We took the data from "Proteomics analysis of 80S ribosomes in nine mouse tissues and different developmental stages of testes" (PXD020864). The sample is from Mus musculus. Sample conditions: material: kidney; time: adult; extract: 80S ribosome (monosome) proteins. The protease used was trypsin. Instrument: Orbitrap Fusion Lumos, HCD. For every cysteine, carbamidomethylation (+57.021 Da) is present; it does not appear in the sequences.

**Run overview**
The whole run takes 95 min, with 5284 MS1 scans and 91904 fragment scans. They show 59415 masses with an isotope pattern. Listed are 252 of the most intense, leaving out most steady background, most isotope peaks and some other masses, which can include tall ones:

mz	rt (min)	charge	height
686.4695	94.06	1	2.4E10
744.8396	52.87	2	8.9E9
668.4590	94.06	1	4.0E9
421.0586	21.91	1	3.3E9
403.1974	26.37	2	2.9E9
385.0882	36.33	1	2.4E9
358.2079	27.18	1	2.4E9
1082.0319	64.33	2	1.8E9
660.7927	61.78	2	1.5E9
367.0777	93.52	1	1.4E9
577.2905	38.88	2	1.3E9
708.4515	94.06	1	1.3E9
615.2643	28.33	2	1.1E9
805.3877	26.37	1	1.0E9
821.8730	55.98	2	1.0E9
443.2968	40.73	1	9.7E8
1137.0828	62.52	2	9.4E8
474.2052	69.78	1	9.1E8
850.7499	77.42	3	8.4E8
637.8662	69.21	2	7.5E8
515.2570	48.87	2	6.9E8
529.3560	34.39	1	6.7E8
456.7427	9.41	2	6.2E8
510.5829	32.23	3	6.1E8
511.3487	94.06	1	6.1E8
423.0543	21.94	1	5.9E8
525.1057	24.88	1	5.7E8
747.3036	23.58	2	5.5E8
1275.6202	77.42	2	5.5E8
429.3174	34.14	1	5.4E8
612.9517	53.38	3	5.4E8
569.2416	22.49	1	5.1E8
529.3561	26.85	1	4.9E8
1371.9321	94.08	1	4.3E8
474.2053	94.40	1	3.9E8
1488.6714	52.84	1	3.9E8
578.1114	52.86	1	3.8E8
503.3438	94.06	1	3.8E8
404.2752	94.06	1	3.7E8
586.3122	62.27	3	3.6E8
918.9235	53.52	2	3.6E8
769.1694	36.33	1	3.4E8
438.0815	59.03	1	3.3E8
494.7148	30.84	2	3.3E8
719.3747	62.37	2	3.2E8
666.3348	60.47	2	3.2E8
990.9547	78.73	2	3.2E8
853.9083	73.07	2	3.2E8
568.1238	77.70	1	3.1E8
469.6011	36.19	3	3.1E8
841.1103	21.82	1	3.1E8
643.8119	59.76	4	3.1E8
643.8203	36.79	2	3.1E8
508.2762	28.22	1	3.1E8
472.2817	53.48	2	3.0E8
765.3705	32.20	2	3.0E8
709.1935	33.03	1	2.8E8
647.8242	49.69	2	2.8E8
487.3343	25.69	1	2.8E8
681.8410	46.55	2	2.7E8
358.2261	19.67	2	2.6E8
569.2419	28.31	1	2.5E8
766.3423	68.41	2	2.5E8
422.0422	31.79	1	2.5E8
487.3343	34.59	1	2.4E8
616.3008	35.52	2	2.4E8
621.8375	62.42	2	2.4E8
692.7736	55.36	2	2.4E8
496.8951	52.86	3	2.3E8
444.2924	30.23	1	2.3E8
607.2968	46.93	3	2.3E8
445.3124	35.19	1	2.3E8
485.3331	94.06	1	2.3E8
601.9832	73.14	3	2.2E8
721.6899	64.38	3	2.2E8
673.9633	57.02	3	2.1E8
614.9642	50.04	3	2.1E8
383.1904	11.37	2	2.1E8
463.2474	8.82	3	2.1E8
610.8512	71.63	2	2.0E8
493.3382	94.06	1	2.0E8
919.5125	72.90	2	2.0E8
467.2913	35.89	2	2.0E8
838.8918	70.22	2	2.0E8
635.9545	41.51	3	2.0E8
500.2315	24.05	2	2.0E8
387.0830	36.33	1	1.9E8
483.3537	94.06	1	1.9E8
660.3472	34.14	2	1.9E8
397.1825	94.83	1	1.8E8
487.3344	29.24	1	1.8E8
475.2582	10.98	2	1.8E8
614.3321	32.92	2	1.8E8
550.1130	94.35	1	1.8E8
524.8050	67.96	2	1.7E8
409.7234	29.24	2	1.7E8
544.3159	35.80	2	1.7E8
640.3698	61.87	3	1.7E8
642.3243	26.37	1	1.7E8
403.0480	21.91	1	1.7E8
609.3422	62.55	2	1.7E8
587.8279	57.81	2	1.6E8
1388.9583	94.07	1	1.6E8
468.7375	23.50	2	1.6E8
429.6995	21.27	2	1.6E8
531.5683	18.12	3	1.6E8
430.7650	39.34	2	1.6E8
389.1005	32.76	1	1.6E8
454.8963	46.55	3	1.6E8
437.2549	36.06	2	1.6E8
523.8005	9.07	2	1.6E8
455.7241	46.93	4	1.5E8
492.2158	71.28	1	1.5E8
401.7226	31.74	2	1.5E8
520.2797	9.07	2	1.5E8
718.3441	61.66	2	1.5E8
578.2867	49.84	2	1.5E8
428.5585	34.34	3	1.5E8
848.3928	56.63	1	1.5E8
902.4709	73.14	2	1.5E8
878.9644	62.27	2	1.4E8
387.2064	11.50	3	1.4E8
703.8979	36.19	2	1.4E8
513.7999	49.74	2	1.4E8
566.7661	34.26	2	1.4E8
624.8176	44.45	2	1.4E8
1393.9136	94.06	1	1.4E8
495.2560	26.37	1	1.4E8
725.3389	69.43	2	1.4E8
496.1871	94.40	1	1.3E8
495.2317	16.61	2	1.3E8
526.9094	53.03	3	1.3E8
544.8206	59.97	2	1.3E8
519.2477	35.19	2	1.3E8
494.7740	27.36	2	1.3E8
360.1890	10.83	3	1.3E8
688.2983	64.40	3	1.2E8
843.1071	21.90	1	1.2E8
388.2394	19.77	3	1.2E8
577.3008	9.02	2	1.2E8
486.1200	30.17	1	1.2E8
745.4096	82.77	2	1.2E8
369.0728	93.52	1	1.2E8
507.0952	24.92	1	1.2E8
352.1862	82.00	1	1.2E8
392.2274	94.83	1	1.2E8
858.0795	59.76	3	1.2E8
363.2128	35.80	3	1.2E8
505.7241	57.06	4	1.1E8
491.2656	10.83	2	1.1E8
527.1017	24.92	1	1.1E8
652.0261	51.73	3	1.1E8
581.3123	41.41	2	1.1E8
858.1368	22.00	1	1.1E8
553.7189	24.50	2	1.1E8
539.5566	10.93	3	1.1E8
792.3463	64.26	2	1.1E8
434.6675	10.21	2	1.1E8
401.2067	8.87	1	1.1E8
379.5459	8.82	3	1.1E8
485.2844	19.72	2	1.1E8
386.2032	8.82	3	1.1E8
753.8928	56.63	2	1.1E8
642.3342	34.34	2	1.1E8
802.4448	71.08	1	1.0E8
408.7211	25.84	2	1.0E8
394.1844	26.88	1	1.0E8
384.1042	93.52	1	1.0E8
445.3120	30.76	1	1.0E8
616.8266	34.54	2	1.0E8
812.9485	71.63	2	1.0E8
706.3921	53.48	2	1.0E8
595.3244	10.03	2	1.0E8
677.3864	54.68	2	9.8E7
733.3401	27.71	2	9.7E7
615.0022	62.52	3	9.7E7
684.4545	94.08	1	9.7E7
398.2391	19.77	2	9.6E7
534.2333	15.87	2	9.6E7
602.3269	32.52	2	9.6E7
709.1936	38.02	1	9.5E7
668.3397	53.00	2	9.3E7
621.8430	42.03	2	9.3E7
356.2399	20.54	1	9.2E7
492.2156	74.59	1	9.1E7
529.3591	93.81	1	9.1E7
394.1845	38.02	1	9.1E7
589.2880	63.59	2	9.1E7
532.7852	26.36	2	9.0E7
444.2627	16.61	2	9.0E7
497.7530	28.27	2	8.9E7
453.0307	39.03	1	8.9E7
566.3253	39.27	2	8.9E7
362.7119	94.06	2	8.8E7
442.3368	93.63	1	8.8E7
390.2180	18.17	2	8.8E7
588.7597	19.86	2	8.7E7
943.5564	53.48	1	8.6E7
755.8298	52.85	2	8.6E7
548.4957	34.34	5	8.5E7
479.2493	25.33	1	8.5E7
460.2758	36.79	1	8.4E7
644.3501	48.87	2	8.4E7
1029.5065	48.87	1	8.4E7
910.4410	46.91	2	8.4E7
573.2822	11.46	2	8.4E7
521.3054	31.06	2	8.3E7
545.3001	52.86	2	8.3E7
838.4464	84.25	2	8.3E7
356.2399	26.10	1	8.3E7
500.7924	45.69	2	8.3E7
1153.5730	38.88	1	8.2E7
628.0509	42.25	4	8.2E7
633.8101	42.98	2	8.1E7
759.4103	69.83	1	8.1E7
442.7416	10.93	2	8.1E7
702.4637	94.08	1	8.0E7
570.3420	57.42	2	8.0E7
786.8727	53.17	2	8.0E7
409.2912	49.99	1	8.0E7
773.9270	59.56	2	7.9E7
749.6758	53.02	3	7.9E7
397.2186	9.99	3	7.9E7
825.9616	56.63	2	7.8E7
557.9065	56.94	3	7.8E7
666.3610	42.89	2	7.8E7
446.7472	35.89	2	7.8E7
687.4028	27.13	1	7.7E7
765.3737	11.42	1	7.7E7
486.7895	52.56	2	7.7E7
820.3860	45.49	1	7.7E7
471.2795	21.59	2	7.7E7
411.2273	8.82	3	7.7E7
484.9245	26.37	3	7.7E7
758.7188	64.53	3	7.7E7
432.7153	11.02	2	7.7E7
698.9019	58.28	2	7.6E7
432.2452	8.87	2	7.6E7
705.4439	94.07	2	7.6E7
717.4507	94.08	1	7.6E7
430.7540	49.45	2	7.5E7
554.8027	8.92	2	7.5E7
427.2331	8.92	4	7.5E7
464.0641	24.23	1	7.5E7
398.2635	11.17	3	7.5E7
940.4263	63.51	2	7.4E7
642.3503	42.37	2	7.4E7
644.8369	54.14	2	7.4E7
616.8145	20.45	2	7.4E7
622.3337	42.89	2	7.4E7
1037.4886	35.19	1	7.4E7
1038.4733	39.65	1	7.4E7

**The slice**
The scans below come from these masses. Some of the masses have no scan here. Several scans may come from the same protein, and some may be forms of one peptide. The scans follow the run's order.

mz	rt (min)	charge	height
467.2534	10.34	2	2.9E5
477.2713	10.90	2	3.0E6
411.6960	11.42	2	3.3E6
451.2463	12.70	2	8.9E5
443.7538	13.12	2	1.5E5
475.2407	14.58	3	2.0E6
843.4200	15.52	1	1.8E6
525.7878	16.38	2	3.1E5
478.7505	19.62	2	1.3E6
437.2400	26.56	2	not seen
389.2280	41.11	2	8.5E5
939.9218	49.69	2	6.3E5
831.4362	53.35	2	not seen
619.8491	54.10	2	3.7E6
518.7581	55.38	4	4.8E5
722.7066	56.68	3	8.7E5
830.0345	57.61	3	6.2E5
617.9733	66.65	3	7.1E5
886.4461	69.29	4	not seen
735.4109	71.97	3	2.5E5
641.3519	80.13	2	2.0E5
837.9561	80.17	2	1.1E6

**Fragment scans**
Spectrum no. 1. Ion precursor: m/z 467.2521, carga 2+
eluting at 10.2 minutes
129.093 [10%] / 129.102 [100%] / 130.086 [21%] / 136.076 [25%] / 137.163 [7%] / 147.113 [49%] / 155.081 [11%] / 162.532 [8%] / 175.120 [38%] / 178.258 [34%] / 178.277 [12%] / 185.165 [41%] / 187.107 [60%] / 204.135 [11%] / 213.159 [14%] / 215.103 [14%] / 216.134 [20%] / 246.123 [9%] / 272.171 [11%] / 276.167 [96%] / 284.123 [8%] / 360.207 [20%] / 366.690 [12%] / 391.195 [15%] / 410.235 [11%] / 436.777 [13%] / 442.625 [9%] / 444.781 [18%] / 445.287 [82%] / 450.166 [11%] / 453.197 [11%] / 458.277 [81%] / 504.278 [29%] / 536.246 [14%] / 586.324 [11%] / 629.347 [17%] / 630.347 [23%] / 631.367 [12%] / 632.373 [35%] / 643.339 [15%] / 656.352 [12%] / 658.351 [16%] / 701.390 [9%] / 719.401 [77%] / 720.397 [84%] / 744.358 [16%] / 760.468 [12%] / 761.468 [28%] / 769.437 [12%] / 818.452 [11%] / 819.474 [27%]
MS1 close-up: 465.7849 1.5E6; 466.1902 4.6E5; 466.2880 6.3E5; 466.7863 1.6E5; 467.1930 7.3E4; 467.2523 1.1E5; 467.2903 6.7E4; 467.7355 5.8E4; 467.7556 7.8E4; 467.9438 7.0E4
Best candidate: DVSKIDTR - almost certain, 99%
Interpreted peaks: 175.12 = y1 +R | 276.17 = y2 +T | 391.20 = y3 +D | 504.28 = y4 +I | 632.37 = y5 +K | 719.40 = y6 +S | 360.21 = y6 2+ | 215.10 = b2 +DV | 701.39 = y6-H2O | 284.12 = b3-H2O | 187.11 = a2

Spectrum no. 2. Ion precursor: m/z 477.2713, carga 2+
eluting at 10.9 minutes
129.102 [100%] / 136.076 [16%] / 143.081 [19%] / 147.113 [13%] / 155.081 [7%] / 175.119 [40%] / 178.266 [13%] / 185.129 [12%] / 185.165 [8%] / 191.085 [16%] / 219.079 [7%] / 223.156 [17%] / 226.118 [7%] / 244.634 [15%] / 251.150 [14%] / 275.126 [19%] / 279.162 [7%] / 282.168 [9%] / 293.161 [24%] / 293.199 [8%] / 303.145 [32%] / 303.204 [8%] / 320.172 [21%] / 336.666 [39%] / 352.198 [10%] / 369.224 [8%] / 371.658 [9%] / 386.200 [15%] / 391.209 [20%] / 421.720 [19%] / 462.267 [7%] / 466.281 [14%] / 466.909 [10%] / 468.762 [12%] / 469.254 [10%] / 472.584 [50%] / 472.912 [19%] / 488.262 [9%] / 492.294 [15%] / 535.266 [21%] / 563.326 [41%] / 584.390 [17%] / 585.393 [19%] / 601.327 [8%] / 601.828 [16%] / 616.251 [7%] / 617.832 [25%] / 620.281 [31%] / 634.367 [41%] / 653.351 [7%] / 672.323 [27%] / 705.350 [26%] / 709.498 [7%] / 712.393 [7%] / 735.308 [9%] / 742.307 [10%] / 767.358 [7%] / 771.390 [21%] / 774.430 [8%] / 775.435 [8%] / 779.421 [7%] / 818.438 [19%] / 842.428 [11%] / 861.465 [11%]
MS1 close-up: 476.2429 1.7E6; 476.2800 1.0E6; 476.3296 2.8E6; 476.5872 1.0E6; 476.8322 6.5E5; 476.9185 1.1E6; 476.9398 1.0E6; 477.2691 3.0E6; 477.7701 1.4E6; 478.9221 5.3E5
Best candidate: YRAPPPPR - highly likely, 95%
Interpreted peaks: 175.12 = y1 +R | 369.22 = y3 +PP | 466.28 = y4 +P | 563.33 = y5 +P | 282.17 = y5 2+ | 634.37 = y6 +A | 320.17 = b2 +YR | 391.21 = b3 +A | 488.26 = b4 +P | 244.63 = b4 2+ | 293.16 = b5 2+ +P | 779.42 = b7 +PP | 352.20 = y3-NH3 | 303.15 = b2-NH3 | 136.08 = imm(Y)

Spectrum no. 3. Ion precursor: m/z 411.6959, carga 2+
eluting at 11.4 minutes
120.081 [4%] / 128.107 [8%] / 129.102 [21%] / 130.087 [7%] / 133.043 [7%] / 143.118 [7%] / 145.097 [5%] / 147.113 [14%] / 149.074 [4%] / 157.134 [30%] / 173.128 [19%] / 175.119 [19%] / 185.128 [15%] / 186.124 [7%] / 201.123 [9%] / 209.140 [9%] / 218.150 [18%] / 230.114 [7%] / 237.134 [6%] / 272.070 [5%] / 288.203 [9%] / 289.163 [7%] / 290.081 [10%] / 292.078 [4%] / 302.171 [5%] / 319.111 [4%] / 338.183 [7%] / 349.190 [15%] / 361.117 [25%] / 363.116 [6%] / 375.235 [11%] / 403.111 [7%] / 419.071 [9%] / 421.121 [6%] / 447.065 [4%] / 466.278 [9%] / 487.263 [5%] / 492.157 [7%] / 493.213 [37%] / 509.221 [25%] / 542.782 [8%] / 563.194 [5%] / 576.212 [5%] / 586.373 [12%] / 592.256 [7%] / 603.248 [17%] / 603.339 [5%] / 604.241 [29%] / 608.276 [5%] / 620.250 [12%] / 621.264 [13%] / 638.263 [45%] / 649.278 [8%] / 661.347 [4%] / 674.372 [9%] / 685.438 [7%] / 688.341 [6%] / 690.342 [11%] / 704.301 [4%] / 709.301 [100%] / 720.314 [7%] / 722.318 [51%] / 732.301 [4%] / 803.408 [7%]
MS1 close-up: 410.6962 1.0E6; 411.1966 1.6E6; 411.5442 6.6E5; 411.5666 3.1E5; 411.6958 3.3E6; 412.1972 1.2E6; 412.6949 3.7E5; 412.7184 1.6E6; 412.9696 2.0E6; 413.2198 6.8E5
Best candidate: IAECMAK - almost certain, 99%
Interpreted peaks: 147.11 = y1 +K | 218.15 = y2 +A | 349.19 = y3 +M | 509.22 = y4 +C | 638.26 = y5 +E | 709.30 = y6 +A | 185.13 = b2 +IA | 129.10 = y1-H2O | 130.09 = y1-NH3 | 201.12 = y2-NH3 | 620.25 = y5-H2O | 157.13 = a2 | 361.12 = internal AEC | 363.12 = internal CMA | 403.11 = internal ECM-H2O | 421.12 = internal ECM | 492.16 = internal AECM | 133.04 = imm(C(cam))

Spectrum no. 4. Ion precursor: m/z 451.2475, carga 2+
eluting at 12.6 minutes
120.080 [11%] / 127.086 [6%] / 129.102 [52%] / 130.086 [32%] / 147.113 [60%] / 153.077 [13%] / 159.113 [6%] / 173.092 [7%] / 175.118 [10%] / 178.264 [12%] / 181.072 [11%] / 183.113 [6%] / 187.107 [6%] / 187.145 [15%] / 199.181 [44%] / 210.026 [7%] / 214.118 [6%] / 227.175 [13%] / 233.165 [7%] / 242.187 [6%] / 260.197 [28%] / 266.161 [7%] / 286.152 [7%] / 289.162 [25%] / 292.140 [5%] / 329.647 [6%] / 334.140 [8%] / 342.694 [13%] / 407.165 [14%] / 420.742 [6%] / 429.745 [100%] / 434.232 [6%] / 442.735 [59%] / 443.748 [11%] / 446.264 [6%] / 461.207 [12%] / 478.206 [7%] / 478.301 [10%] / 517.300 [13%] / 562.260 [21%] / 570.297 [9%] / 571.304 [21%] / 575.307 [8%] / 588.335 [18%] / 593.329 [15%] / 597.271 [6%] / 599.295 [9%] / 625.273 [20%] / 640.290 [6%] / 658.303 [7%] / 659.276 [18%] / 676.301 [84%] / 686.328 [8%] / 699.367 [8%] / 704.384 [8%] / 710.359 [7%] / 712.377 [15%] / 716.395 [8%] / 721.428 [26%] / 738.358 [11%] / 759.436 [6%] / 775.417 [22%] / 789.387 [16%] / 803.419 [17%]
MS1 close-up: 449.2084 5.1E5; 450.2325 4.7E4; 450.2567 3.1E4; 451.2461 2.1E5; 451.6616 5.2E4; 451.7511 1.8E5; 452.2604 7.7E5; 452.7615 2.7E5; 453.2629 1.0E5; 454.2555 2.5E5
Best candidate: unidentified

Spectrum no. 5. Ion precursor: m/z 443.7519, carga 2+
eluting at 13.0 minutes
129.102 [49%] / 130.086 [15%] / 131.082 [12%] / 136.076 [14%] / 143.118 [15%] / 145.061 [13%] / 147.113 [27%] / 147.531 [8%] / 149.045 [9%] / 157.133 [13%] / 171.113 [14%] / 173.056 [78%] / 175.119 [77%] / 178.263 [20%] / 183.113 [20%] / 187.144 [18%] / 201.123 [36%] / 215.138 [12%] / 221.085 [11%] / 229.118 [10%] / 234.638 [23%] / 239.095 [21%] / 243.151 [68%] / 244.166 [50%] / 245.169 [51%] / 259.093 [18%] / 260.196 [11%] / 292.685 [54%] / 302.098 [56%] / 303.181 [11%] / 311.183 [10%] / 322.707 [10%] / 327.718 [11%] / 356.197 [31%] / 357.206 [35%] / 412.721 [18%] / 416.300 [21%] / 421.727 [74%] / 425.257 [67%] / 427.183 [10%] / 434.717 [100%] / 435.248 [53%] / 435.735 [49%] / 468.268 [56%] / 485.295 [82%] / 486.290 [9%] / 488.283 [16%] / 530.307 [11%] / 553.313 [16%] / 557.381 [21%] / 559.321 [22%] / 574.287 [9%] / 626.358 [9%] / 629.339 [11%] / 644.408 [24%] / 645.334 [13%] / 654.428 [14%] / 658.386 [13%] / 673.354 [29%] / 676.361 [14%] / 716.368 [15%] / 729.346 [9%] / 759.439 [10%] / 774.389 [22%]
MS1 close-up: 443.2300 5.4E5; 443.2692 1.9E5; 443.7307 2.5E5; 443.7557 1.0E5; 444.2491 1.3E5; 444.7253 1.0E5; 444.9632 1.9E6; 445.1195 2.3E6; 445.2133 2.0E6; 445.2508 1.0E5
Best candidate: EVVAAVNGK - highly likely, 90%
Interpreted peaks: 147.11 = y1 +K | 488.28 = y5 | 559.32 = y6 +A | 658.39 = y7 +V | 229.12 = b2 +EV | 129.10 = y1-H2O | 130.09 = y1-NH3 | 201.12 = a2

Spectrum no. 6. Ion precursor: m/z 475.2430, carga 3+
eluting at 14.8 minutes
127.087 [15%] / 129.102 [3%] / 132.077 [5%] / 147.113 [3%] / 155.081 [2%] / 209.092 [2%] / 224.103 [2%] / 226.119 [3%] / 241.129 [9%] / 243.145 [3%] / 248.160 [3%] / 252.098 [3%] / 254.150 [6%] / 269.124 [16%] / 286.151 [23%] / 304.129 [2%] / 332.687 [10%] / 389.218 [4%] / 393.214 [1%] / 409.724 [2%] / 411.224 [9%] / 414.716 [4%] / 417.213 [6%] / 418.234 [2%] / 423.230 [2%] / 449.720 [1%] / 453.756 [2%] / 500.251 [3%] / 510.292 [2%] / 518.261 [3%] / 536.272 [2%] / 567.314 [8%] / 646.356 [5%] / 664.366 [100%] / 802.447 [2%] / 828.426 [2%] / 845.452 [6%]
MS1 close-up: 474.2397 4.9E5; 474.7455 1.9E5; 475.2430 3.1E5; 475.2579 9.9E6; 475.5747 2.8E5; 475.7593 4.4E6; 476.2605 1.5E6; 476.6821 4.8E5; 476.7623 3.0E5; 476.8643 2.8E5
Best candidate: unassigned

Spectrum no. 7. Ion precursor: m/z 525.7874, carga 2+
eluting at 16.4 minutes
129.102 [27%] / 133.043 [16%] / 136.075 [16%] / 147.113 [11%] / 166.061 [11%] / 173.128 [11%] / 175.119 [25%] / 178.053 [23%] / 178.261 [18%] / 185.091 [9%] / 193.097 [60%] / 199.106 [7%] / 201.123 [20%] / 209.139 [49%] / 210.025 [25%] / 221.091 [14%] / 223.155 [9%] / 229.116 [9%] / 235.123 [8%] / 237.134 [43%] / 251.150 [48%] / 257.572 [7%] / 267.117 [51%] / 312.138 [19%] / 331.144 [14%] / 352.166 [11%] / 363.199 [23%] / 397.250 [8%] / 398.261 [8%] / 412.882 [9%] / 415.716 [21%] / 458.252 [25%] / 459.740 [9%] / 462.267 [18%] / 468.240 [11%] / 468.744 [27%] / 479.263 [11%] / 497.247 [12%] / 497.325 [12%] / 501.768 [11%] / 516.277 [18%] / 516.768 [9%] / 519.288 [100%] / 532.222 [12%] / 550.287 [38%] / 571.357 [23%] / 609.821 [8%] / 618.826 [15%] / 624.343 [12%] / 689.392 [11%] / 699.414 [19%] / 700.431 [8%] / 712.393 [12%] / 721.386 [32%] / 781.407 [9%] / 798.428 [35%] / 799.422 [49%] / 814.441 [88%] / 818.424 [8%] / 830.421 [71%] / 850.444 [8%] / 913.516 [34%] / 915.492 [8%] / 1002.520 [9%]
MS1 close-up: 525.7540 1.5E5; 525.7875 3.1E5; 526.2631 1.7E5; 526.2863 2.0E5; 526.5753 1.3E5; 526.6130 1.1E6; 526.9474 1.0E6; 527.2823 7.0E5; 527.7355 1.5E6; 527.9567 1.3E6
Best candidate: HVDQPLSVR - almost certain, 99%
Interpreted peaks: 175.12 = y1 +R | 571.36 = y5 | 699.41 = y6 +Q | 814.44 = y7 +D | 913.52 = y8 +V | 237.13 = b2 +HV | 352.17 = b3 +D | 209.14 = a2
Probably mixed in: DLLHPSPEEEKRK (3+, m/z 526.61): 147.11 = y1 | 229.12 = b2 | 479.26 = b4 | 689.39 = y5 | 915.49 = y7 | 1002.52 = y8

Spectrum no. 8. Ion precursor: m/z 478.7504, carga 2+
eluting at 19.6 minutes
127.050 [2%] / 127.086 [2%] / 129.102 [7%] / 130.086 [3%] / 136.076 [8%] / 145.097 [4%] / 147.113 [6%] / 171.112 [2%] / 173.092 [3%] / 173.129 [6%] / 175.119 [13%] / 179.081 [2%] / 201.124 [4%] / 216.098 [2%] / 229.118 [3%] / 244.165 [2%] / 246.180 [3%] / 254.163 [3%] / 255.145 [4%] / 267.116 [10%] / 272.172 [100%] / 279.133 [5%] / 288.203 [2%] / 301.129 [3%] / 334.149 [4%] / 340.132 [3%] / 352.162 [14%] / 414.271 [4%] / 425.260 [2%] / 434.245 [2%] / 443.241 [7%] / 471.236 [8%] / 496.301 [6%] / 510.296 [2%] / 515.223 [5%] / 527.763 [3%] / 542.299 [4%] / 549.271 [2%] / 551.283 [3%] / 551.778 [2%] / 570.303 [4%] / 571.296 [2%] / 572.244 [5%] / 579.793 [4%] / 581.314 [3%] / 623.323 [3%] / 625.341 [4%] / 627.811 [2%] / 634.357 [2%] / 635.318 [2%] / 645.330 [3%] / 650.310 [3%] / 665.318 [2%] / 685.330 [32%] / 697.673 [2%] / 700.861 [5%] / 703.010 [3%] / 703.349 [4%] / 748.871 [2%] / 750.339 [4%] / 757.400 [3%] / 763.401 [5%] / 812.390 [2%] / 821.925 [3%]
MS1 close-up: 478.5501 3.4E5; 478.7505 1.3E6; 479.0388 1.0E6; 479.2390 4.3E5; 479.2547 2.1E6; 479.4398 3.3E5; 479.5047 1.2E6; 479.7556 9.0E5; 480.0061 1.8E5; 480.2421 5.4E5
Best candidate: LGYHVDPR - almost certain, 99%
Interpreted peaks: 175.12 = y1 +R | 272.17 = y2 +P | 623.32 = y5 +HVD | 171.11 = b2 +LG | 471.24 = b4 +YH | 570.30 = b5 +V | 685.33 = b6 +D | 254.16 = y2-H2O | 255.15 = y2-NH3 | 443.24 = a4 | 301.13 = internal YH | 352.16 = internal HVD | 515.22 = internal YHVD | 136.08 = imm(Y)

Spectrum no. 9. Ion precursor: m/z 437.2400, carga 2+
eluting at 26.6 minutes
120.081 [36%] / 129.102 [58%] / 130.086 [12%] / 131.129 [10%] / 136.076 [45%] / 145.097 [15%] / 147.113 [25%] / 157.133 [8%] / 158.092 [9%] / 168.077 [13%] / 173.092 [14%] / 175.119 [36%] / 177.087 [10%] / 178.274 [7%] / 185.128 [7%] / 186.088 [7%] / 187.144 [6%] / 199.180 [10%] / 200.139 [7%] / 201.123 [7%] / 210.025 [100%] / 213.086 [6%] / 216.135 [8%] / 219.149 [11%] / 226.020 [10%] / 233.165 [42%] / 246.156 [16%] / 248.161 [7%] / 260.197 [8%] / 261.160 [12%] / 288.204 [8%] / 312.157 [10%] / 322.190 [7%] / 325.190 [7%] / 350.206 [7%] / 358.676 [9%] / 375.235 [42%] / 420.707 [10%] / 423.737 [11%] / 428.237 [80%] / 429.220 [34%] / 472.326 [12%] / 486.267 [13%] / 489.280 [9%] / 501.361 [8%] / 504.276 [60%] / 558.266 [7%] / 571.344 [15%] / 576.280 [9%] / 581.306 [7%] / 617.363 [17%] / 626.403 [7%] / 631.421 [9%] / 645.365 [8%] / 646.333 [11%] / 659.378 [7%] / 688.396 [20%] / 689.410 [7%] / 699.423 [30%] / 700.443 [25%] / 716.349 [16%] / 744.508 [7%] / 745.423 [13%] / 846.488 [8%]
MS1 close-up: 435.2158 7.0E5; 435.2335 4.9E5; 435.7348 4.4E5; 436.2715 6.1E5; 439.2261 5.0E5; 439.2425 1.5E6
Best candidate: QGALESLR - highly likely, 90%
Interpreted peaks: 175.12 = y1 +R | 288.20 = y2 +L | 375.24 = y3 +S | 504.28 = y4 +E | 617.36 = y5 +L | 688.40 = y6 +A | 745.42 = y7 +G | 186.09 = b2 +QG | 486.27 = y4-H2O | 168.08 = b2-H2O | 158.09 = a2 | 428.24 = precursor-H2O 2+

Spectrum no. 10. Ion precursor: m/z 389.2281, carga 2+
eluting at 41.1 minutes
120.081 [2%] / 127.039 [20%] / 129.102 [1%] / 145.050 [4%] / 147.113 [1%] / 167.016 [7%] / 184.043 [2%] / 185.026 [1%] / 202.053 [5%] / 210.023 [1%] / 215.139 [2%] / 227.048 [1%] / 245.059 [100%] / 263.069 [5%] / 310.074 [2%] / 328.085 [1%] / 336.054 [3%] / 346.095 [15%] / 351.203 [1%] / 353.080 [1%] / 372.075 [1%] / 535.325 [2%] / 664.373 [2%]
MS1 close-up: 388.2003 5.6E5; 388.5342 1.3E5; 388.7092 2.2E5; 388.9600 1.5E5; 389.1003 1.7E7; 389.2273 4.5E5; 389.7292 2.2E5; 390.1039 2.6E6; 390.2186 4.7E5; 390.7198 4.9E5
Best candidate: IEALGFK - highly likely, 90%
Interpreted peaks: 147.11 = y1 +K | 351.20 = y3 +GF | 535.33 = y5 +AL | 664.37 = y6 +E | 129.10 = y1-H2O | 215.14 = a2 | 120.08 = imm(F)

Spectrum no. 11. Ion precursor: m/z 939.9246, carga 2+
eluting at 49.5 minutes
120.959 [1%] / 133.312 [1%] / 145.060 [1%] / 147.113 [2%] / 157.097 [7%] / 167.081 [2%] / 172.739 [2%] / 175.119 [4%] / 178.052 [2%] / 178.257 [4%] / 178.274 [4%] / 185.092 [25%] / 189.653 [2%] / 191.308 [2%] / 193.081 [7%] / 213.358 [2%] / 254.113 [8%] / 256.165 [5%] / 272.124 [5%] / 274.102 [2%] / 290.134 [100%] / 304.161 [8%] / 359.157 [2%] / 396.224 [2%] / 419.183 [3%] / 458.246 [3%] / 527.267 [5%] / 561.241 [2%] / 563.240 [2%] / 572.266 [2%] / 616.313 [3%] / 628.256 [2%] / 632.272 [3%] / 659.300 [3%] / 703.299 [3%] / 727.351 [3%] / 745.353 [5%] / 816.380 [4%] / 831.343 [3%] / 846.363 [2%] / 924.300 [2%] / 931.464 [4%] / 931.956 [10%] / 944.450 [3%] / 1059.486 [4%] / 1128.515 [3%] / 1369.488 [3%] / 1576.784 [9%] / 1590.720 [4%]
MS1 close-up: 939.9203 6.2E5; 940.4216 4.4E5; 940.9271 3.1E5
Best candidate: IAAMASAEAQDSAVSGEPSS - almost certain, 99%
Interpreted peaks: 193.08 = y2 +SS | 290.13 = y3 +P | 419.18 = y4 +E | 256.17 = b3 +IAA | 458.25 = b5 +MA | 616.31 = b7 +SA | 745.35 = b8 +E | 944.45 = b10 +AQ | 1059.49 = b11 +D | 272.12 = y3-H2O | 527.27 = b6-H2O | 727.35 = b8-H2O | 145.06 = internal SG | 157.10 = internal PS-CO | 167.08 = internal PS-H2O | 185.09 = internal PS | 274.10 = internal DSA | 359.16 = internal ASAE

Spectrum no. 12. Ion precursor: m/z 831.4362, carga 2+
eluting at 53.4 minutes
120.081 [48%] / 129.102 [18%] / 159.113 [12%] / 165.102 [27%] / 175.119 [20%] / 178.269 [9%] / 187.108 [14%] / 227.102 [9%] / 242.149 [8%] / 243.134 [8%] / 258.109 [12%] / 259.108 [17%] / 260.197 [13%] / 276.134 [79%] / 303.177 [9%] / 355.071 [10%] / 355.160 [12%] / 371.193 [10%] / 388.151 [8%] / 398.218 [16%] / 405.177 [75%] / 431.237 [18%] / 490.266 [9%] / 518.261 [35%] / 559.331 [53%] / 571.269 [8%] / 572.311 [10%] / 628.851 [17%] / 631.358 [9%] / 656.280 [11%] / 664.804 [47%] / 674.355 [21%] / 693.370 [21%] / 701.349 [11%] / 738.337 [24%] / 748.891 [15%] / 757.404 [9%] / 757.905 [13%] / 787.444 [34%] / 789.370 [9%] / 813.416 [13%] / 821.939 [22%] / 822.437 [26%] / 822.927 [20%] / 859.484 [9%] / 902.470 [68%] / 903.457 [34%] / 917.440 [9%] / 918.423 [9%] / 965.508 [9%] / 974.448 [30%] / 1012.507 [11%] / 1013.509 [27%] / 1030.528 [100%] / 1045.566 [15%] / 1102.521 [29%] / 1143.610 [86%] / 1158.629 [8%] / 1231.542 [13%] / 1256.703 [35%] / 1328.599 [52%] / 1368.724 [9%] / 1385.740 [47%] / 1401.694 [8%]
Best candidate: FQELLQDLDKQQR as its M+1 isotope - almost certain, 99%
Interpreted peaks: 175.12 = y1 +R | 303.18 = y2 +Q | 431.24 = y3 +Q | 559.33 = y4 +K | 674.36 = y5 +D | 787.44 = y6 +L | 902.47 = y7 +D | 1030.53 = y8 +Q | 1143.61 = y9 +L | 572.31 = y9 2+ | 1256.70 = y10 +L | 628.85 = y10 2+ | 1385.74 = y11 +E | 693.37 = y11 2+ | 757.40 = y12 2+ +Q | 276.13 = b2 +FQ | 405.18 = b3 +E | 518.26 = b4 +L | 1012.51 = y8-H2O | 1013.51 = y8-NH3 | 1368.72 = y11-NH3 | 748.89 = y12-NH3 2+ | 259.11 = b2-NH3 | 388.15 = b3-NH3 | 490.27 = a4 | 821.94 = precursor-H2O 2+ | 242.15 = internal LQ | 243.13 = internal EL | 258.11 = internal QE | 371.19 = internal QEL | 120.08 = imm(F) | 757.91 = y12 2+ iso1 | 822.44 = precursor-H2O 2+ iso1

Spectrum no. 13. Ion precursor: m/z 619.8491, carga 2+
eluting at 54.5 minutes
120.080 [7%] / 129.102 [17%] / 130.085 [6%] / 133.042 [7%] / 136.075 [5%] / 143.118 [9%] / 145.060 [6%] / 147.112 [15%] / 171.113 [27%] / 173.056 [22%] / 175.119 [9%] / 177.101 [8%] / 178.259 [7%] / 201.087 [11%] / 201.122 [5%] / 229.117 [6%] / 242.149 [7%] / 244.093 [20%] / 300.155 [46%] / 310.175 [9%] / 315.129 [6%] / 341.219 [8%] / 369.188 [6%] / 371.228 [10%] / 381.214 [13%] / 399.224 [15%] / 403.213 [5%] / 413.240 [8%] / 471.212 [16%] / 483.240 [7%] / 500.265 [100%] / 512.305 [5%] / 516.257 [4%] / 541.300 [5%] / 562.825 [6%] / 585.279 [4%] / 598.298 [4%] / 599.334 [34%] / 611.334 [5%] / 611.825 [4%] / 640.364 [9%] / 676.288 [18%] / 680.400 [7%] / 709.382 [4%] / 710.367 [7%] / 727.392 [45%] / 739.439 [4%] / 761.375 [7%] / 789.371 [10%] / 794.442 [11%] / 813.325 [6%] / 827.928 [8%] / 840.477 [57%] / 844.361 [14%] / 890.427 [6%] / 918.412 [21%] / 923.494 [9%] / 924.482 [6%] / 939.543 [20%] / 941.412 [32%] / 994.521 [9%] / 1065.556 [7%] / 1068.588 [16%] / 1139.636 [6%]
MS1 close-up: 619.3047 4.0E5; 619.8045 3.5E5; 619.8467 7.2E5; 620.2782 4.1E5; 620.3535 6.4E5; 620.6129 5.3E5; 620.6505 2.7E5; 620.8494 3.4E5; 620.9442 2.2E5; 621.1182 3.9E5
Best candidate: VAEVLQVPPMR - almost certain, 99%
Interpreted peaks: 175.12 = y1 +R | 403.21 = y3 +PM | 500.27 = y4 +P | 599.33 = y5 +V | 727.39 = y6 +Q | 840.48 = y7 +L | 939.54 = y8 +V | 1068.59 = y9 +E | 171.11 = b2 +VA | 300.16 = b3 +E | 399.22 = b4 +V | 512.31 = b5 +L | 640.36 = b6 +Q | 739.44 = b7 +V | 483.24 = y4-NH3 | 710.37 = y6-NH3 | 381.21 = b4-H2O | 143.12 = a2 | 371.23 = a4 | 611.33 = precursor-NH3 2+ | 201.09 = internal AE | 201.12 = internal EV-CO | 229.12 = internal EV | 242.15 = internal LQ | 341.22 = internal VLQ | 413.24 = internal AEVL

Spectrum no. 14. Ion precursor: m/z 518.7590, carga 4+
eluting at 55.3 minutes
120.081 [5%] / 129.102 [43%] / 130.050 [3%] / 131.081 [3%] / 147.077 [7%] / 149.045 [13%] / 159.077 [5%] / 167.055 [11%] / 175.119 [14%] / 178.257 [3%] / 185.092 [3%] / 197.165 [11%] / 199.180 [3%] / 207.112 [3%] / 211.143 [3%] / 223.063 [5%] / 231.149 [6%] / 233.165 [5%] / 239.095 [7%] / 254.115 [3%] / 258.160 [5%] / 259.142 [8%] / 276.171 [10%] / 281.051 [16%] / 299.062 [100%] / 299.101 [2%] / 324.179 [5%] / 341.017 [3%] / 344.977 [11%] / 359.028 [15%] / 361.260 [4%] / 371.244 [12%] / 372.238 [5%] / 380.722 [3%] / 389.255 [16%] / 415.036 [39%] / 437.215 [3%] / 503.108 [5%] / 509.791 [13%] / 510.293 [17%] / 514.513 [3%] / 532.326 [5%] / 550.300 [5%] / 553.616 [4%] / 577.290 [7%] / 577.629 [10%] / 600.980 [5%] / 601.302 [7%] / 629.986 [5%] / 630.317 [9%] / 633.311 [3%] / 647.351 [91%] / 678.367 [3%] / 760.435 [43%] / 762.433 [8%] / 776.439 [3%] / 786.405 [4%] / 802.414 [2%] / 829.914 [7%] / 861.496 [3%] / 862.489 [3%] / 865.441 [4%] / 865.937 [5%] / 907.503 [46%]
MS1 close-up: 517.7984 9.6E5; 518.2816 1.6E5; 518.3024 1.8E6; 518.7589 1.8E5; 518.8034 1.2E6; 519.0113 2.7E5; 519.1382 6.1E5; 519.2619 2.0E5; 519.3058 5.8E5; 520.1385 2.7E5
Best candidate: (+42.01)-AASAASSEHFEKLHEIFR - highly likely, 90%
Interpreted peaks: 175.12 = y1 +R | 678.37 = y10 2+ | 786.41 = y12 2+ +SE | 829.91 = y13 2+ +S | 553.62 = y13 3+ | 865.44 = y14 2+ +A | 577.29 = y14 3+ | 600.98 = y15 3+ +A | 629.99 = y16 3+ +S | 185.09 = b2 +(+42.01)-AA | 633.31 = b17 3+ | 254.12 = b3-H2O | 120.08 = imm(F) | 577.63 = y14 3+ iso1 | 630.32 = y16 3+ iso1 | 865.94 = y14 2+ iso1
Probably mixed in: KFLPLFDR (2+, m/z 518.30): 276.17 = b2 | 389.26 = b3 | 437.22 = y3 | 550.30 = y4 | 647.35 = y5 | 760.44 = y6 | 907.50 = y7

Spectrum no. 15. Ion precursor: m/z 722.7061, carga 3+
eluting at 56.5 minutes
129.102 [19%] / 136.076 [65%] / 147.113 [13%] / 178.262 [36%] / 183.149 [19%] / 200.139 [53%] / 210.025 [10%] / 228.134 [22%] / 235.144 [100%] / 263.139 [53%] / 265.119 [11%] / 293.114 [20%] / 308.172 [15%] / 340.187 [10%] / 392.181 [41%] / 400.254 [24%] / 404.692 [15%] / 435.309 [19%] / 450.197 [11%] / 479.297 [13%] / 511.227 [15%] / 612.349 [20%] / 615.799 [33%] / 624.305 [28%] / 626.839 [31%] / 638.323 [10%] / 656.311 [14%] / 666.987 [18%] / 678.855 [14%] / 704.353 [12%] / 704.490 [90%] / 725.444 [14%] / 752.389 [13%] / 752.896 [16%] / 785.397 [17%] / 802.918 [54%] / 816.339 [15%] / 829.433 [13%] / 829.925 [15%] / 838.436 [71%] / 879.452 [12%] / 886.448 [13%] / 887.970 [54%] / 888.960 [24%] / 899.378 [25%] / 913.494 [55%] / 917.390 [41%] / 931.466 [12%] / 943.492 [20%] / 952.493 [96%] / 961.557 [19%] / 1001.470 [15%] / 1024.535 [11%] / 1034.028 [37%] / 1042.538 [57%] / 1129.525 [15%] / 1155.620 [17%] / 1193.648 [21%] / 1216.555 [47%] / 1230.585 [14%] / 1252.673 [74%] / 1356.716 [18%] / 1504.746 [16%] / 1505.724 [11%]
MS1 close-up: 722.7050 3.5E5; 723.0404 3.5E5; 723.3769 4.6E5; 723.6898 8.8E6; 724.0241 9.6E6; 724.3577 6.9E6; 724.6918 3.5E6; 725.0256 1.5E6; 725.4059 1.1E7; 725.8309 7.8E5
Best candidate: VYEVATFYTMYNRKPVGK - almost certain, 99%
Interpreted peaks: 147.11 = y1 +K | 400.25 = y4 +PVG | 961.56 = y8 | 1193.65 = y10 +TM | 1356.72 = y11 +Y | 678.86 = y11 2+ | 752.39 = y12 2+ +F | 802.92 = y13 2+ +T | 838.44 = y14 2+ +A | 887.97 = y15 2+ +V | 952.49 = y16 2+ +E | 1034.03 = y17 2+ +Y | 263.14 = b2 +VY | 392.18 = b3 +E | 129.10 = y1-H2O | 829.43 = y14-H2O 2+ | 829.93 = y14-NH3 2+ | 879.45 = y15-NH3 2+ | 943.49 = y16-H2O 2+ | 235.14 = a2 | 265.12 = internal YT | 293.11 = internal YE | 136.08 = imm(Y) | 752.90 = y12 2+ iso1

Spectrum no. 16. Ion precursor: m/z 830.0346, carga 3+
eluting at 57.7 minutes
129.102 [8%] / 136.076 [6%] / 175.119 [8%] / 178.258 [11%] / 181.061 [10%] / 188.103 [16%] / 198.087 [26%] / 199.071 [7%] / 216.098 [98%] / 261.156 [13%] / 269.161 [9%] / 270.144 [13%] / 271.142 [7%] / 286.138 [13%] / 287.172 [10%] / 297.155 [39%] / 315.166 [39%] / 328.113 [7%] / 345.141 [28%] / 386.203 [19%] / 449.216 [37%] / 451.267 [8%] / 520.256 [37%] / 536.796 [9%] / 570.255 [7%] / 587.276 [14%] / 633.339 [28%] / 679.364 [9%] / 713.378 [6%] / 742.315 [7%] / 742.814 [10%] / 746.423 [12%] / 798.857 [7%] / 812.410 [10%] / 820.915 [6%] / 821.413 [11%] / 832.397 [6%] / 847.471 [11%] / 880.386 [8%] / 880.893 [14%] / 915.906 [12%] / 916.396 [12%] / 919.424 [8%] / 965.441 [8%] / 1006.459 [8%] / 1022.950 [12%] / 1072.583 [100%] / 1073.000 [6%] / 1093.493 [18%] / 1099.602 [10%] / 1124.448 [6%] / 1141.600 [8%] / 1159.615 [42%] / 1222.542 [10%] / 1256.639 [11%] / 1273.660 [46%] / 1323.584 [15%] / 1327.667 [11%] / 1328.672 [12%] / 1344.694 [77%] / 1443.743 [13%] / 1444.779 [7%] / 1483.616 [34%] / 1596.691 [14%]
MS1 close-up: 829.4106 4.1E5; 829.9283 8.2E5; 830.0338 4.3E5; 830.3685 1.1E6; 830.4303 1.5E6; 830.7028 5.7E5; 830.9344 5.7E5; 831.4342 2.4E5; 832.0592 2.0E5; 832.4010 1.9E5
Best candidate: SQEVDVAYICTESSSHEDYIR - almost certain, 99%
Interpreted peaks: 175.12 = y1 +R | 451.27 = y3 +YI | 832.40 = y6 +HED | 919.42 = y7 +S | 1006.46 = y8 +S | 1093.49 = y9 +S | 1222.54 = y10 +E | 1323.58 = y11 +T | 1483.62 = y12 +C | 742.32 = y12 2+ | 1596.69 = y13 +I | 798.86 = y13 2+ | 880.39 = y14 2+ +Y | 915.91 = y15 2+ +A | 965.44 = y16 2+ +V | 1022.95 = y17 2+ +D | 216.10 = b2 +SQ | 345.14 = b3 +E | 198.09 = b2-H2O | 199.07 = b2-NH3 | 328.11 = b3-NH3 | 188.10 = a2 | 286.14 = internal DVA | 136.08 = imm(Y) | 742.81 = y12 2+ iso1 | 880.89 = y14 2+ iso1
Probably mixed in: NTVANSPQTLLAGMNK (2+, m/z 829.93): 261.16 = y2 | 315.17 = b3 | 386.20 = b4 | 449.22 = y4 | 520.26 = y5 | 587.28 = b6 | 633.34 = y6 | 746.42 = y7 | 847.47 = y8 | 1072.58 = y10 | 1159.62 = y11 | 1273.66 = y12 | 1344.69 = y13

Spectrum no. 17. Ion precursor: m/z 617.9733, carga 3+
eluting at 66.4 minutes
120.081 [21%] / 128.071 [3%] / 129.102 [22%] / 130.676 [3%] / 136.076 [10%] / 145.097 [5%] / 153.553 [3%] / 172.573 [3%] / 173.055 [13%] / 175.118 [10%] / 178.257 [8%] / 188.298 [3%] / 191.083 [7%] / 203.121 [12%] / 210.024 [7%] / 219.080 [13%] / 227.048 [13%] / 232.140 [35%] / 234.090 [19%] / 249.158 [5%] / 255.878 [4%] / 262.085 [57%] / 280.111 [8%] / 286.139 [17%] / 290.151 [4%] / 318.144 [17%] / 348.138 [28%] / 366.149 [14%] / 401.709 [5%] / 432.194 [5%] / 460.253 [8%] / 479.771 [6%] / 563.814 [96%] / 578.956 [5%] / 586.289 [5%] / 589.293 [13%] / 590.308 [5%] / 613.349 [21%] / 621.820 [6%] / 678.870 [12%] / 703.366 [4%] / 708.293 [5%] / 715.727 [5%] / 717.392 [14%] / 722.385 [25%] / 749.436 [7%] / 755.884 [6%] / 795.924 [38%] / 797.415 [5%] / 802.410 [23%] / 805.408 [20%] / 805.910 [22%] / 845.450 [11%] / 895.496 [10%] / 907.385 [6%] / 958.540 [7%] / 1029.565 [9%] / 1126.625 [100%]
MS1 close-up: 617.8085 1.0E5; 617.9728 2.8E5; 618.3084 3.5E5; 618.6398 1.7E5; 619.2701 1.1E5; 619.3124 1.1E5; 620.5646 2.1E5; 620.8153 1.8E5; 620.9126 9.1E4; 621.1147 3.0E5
Best candidate: TCFSMVPALQKELDGR - almost certain, 99%
Interpreted peaks: 175.12 = y1 +R | 232.14 = y2 +G | 460.25 = y4 +LD | 589.29 = y5 +E | 717.39 = y6 +K | 845.45 = y7 +Q | 958.54 = y8 +L | 479.77 = y8 2+ | 1029.57 = y9 +A | 1126.63 = y10 +P | 563.81 = y10 2+ | 613.35 = y11 2+ +V | 678.87 = y12 2+ +M | 722.39 = y13 2+ +S | 795.92 = y14 2+ +F | 262.09 = b2 +TC | 708.29 = b6-H2O | 234.09 = a2 | 173.06 = internal DG | 191.08 = internal SM-CO | 219.08 = internal SM | 286.14 = internal LDG | 348.14 = internal FSM-H2O | 366.15 = internal FSM | 120.08 = imm(F)

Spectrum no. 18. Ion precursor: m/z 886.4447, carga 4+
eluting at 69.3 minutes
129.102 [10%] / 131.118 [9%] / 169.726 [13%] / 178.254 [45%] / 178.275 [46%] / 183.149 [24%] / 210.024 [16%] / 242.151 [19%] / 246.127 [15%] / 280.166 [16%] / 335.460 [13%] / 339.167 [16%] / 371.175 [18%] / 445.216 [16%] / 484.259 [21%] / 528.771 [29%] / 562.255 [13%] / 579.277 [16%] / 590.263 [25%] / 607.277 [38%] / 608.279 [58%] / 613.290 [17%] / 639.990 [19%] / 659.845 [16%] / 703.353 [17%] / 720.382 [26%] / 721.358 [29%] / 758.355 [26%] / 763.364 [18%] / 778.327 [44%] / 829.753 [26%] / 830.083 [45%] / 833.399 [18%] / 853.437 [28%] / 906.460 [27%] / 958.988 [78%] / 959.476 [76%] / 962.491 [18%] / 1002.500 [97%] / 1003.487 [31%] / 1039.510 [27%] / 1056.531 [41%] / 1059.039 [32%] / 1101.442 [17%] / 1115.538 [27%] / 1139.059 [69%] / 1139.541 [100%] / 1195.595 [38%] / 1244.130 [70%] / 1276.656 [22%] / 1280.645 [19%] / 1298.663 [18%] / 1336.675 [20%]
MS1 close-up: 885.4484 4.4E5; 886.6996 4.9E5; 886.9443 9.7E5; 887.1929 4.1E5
Best candidate: TTIQGQEINAPICISPTAFHSIAWADGEKSTAK - highly likely, 90%
Interpreted peaks: 720.38 = y7 | 906.46 = y9 +AD | 1276.66 = y12 +IAW | 958.99 = y18 2+ | 1002.50 = y19 2+ +S | 1059.04 = y20 2+ +I | 1139.06 = y21 2+ +C | 1195.60 = y22 2+ +I | 1244.13 = y23 2+ +P | 829.75 = y23 3+ | 853.44 = y24 3+ +A | 1336.68 = y25 2+ +N | 758.36 = b7 | 1056.53 = b10 +INA | 129.10 = y1-H2O | 703.35 = y7-NH3 | 445.22 = y9-NH3 2+ | 1039.51 = b10-NH3 | 242.15 = internal IQ | 371.18 = internal PIC | 484.26 = internal PICI | 830.08 = y23 3+ iso1

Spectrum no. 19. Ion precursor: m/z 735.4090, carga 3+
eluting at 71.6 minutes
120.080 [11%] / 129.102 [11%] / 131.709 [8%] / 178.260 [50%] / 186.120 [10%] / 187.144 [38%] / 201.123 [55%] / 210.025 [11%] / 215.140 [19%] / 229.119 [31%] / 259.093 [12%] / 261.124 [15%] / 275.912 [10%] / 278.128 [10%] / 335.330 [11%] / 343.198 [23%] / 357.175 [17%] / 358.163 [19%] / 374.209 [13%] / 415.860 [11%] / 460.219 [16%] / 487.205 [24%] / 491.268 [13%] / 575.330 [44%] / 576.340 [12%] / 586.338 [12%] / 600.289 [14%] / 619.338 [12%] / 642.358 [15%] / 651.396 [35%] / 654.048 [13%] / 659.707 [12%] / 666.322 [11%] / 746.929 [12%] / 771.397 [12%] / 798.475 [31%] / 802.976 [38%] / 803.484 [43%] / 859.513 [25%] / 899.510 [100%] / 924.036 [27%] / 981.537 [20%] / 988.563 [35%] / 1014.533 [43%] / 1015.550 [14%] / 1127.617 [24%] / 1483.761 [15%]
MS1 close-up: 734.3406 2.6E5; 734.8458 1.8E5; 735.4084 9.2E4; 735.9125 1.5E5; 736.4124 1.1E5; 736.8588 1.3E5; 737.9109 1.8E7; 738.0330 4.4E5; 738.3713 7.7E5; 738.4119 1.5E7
Best candidate: DIEEIIDELKAGKVPKPGPR - highly likely, 90%
Interpreted peaks: 651.40 = y6 | 802.98 = y15 2+ | 859.51 = y16 2+ +I | 924.04 = y17 2+ +E | 988.56 = y18 2+ +E | 229.12 = b2 +DI | 358.16 = b3 +E | 487.21 = b4 +E | 600.29 = b5 +I | 1015.55 = b19 2+ | 201.12 = a2 | 803.48 = y15 2+ iso1

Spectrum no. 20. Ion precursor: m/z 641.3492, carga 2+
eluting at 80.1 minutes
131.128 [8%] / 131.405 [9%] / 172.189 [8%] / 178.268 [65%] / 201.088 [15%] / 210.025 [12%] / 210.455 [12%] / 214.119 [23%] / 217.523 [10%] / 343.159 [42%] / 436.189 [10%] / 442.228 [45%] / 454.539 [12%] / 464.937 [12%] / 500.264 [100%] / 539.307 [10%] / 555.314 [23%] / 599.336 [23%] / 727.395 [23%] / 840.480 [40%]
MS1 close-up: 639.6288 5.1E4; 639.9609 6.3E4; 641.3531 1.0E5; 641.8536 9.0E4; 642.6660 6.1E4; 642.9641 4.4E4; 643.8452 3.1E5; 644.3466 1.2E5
Against scan 13, the neutral mass is about 43.00 Da heavier. The peaks in common include that scan's y4, y5, y6 and y7. Moved by the same mass: that scan's b2 to 214.12, b3 to 343.16, b4 to 442.23, b5 to 555.31.
Best candidate: (+43.01)-VAEVLQVPPMR - highly likely, 90%
Interpreted peaks: 500.26 = y4 | 599.34 = y5 +V | 727.40 = y6 +Q | 840.48 = y7 +L | 214.12 = b2 +(+43.01)-VA | 343.16 = b3 +E | 442.23 = b4 +V | 555.31 = b5 +L | 201.09 = internal AE

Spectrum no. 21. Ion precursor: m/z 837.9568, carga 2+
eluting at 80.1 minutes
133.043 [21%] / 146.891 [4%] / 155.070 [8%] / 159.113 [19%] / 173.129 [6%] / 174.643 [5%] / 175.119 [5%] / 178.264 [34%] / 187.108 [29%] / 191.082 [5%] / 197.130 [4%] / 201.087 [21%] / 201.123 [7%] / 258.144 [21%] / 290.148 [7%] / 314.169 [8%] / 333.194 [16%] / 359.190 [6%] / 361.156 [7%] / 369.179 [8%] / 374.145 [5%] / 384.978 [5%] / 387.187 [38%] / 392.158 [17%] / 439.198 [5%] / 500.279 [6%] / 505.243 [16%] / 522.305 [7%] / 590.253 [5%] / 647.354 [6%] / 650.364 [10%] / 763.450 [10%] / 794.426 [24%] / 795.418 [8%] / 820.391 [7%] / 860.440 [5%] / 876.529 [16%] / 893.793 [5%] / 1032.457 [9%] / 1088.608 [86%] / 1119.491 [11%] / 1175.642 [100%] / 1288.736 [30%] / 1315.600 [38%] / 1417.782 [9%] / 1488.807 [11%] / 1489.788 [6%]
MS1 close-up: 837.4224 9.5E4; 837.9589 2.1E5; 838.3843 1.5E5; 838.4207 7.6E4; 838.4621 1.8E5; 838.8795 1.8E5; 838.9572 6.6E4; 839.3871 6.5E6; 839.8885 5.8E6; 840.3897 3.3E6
Best candidate: SVAEISPDLIQFSRL - almost certain, 99%
Interpreted peaks: 522.31 = y4 | 650.36 = y5 +Q | 763.45 = y6 +I | 876.53 = y7 +L | 1088.61 = y9 +PD | 1175.64 = y10 +S | 1288.74 = y11 +I | 1417.78 = y12 +E | 1488.81 = y13 +A | 794.43 = y14 2+ +V | 187.11 = b2 +SV | 258.14 = b3 +A | 387.19 = b4 +E | 500.28 = b5 +I | 369.18 = b4-H2O | 159.11 = a2 | 173.13 = internal IS-CO | 201.09 = internal AE | 201.12 = internal IS | 314.17 = internal AEI

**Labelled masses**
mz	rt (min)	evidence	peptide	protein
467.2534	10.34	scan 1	DVSKIDTR	Hao2
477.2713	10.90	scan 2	YRAPPPPR	Gadd45gip1
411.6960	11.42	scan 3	IAECMAK	Gadd45gip1
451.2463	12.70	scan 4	no label	-
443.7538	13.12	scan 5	EVVAAVNGK	Hao2
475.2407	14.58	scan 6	no label	-
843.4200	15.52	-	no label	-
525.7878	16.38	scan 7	HVDQPLSVR	Pdgfrb
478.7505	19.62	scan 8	LGYHVDPR	Gadd45gip1
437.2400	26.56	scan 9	QGALESLR	Ifrd2
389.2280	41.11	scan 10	IEALGFK	Hao2
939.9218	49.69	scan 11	IAAMASAEAQDSAVSGEPSS	Gadd45gip1
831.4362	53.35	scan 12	FQELLQDLDKQQR as its M+1 isotope	Gadd45gip1
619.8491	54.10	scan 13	VAEVLQVPPMR	Ndufv2
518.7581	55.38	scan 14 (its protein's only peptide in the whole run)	(+42.01)-AASAASSEHFEKLHEIFR	Vti1b (rests on one peptide)
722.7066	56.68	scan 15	VYEVATFYTMYNRKPVGK	Ndufv2
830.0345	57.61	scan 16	SQEVDVAYICTESSSHEDYIR	Blvra
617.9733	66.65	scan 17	TCFSMVPALQKELDGR	Isoc2a
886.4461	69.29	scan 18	TTIQGQEINAPICISPTAFHSIAWADGEKSTAK	Hao2
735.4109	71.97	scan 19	DIEEIIDELKAGKVPKPGPR	Ndufv2
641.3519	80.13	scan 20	(+43.01)-VAEVLQVPPMR	Ndufv2
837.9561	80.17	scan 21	SVAEISPDLIQFSRL	Hao2

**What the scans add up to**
- Scans 1, 5, 10, 18 and 21: 5 peptides of 2-Hydroxyacid oxidase 2 (Hao2, Q9NYQ2). These scans cover residues 54-94, 145-151, 265-273 and 339-353 of its 353 residues.
- Scans 2, 3, 8, 11 and 12: 5 peptides of Large ribosomal subunit protein mL64 (Gadd45gip1, Q9CR59). These scans cover residues 25-32, 121-127, 164-171, 175-187 and 203-222 of its 222 residues.
- Scans 13, 15, 19 and 20: 3 peptides of NADH dehydrogenase [ubiquinone] flavoprotein 2, mitochondrial (Ndufv2, Q9D6J6). These scans cover residues 100-128 and 199-218 of its 248 residues.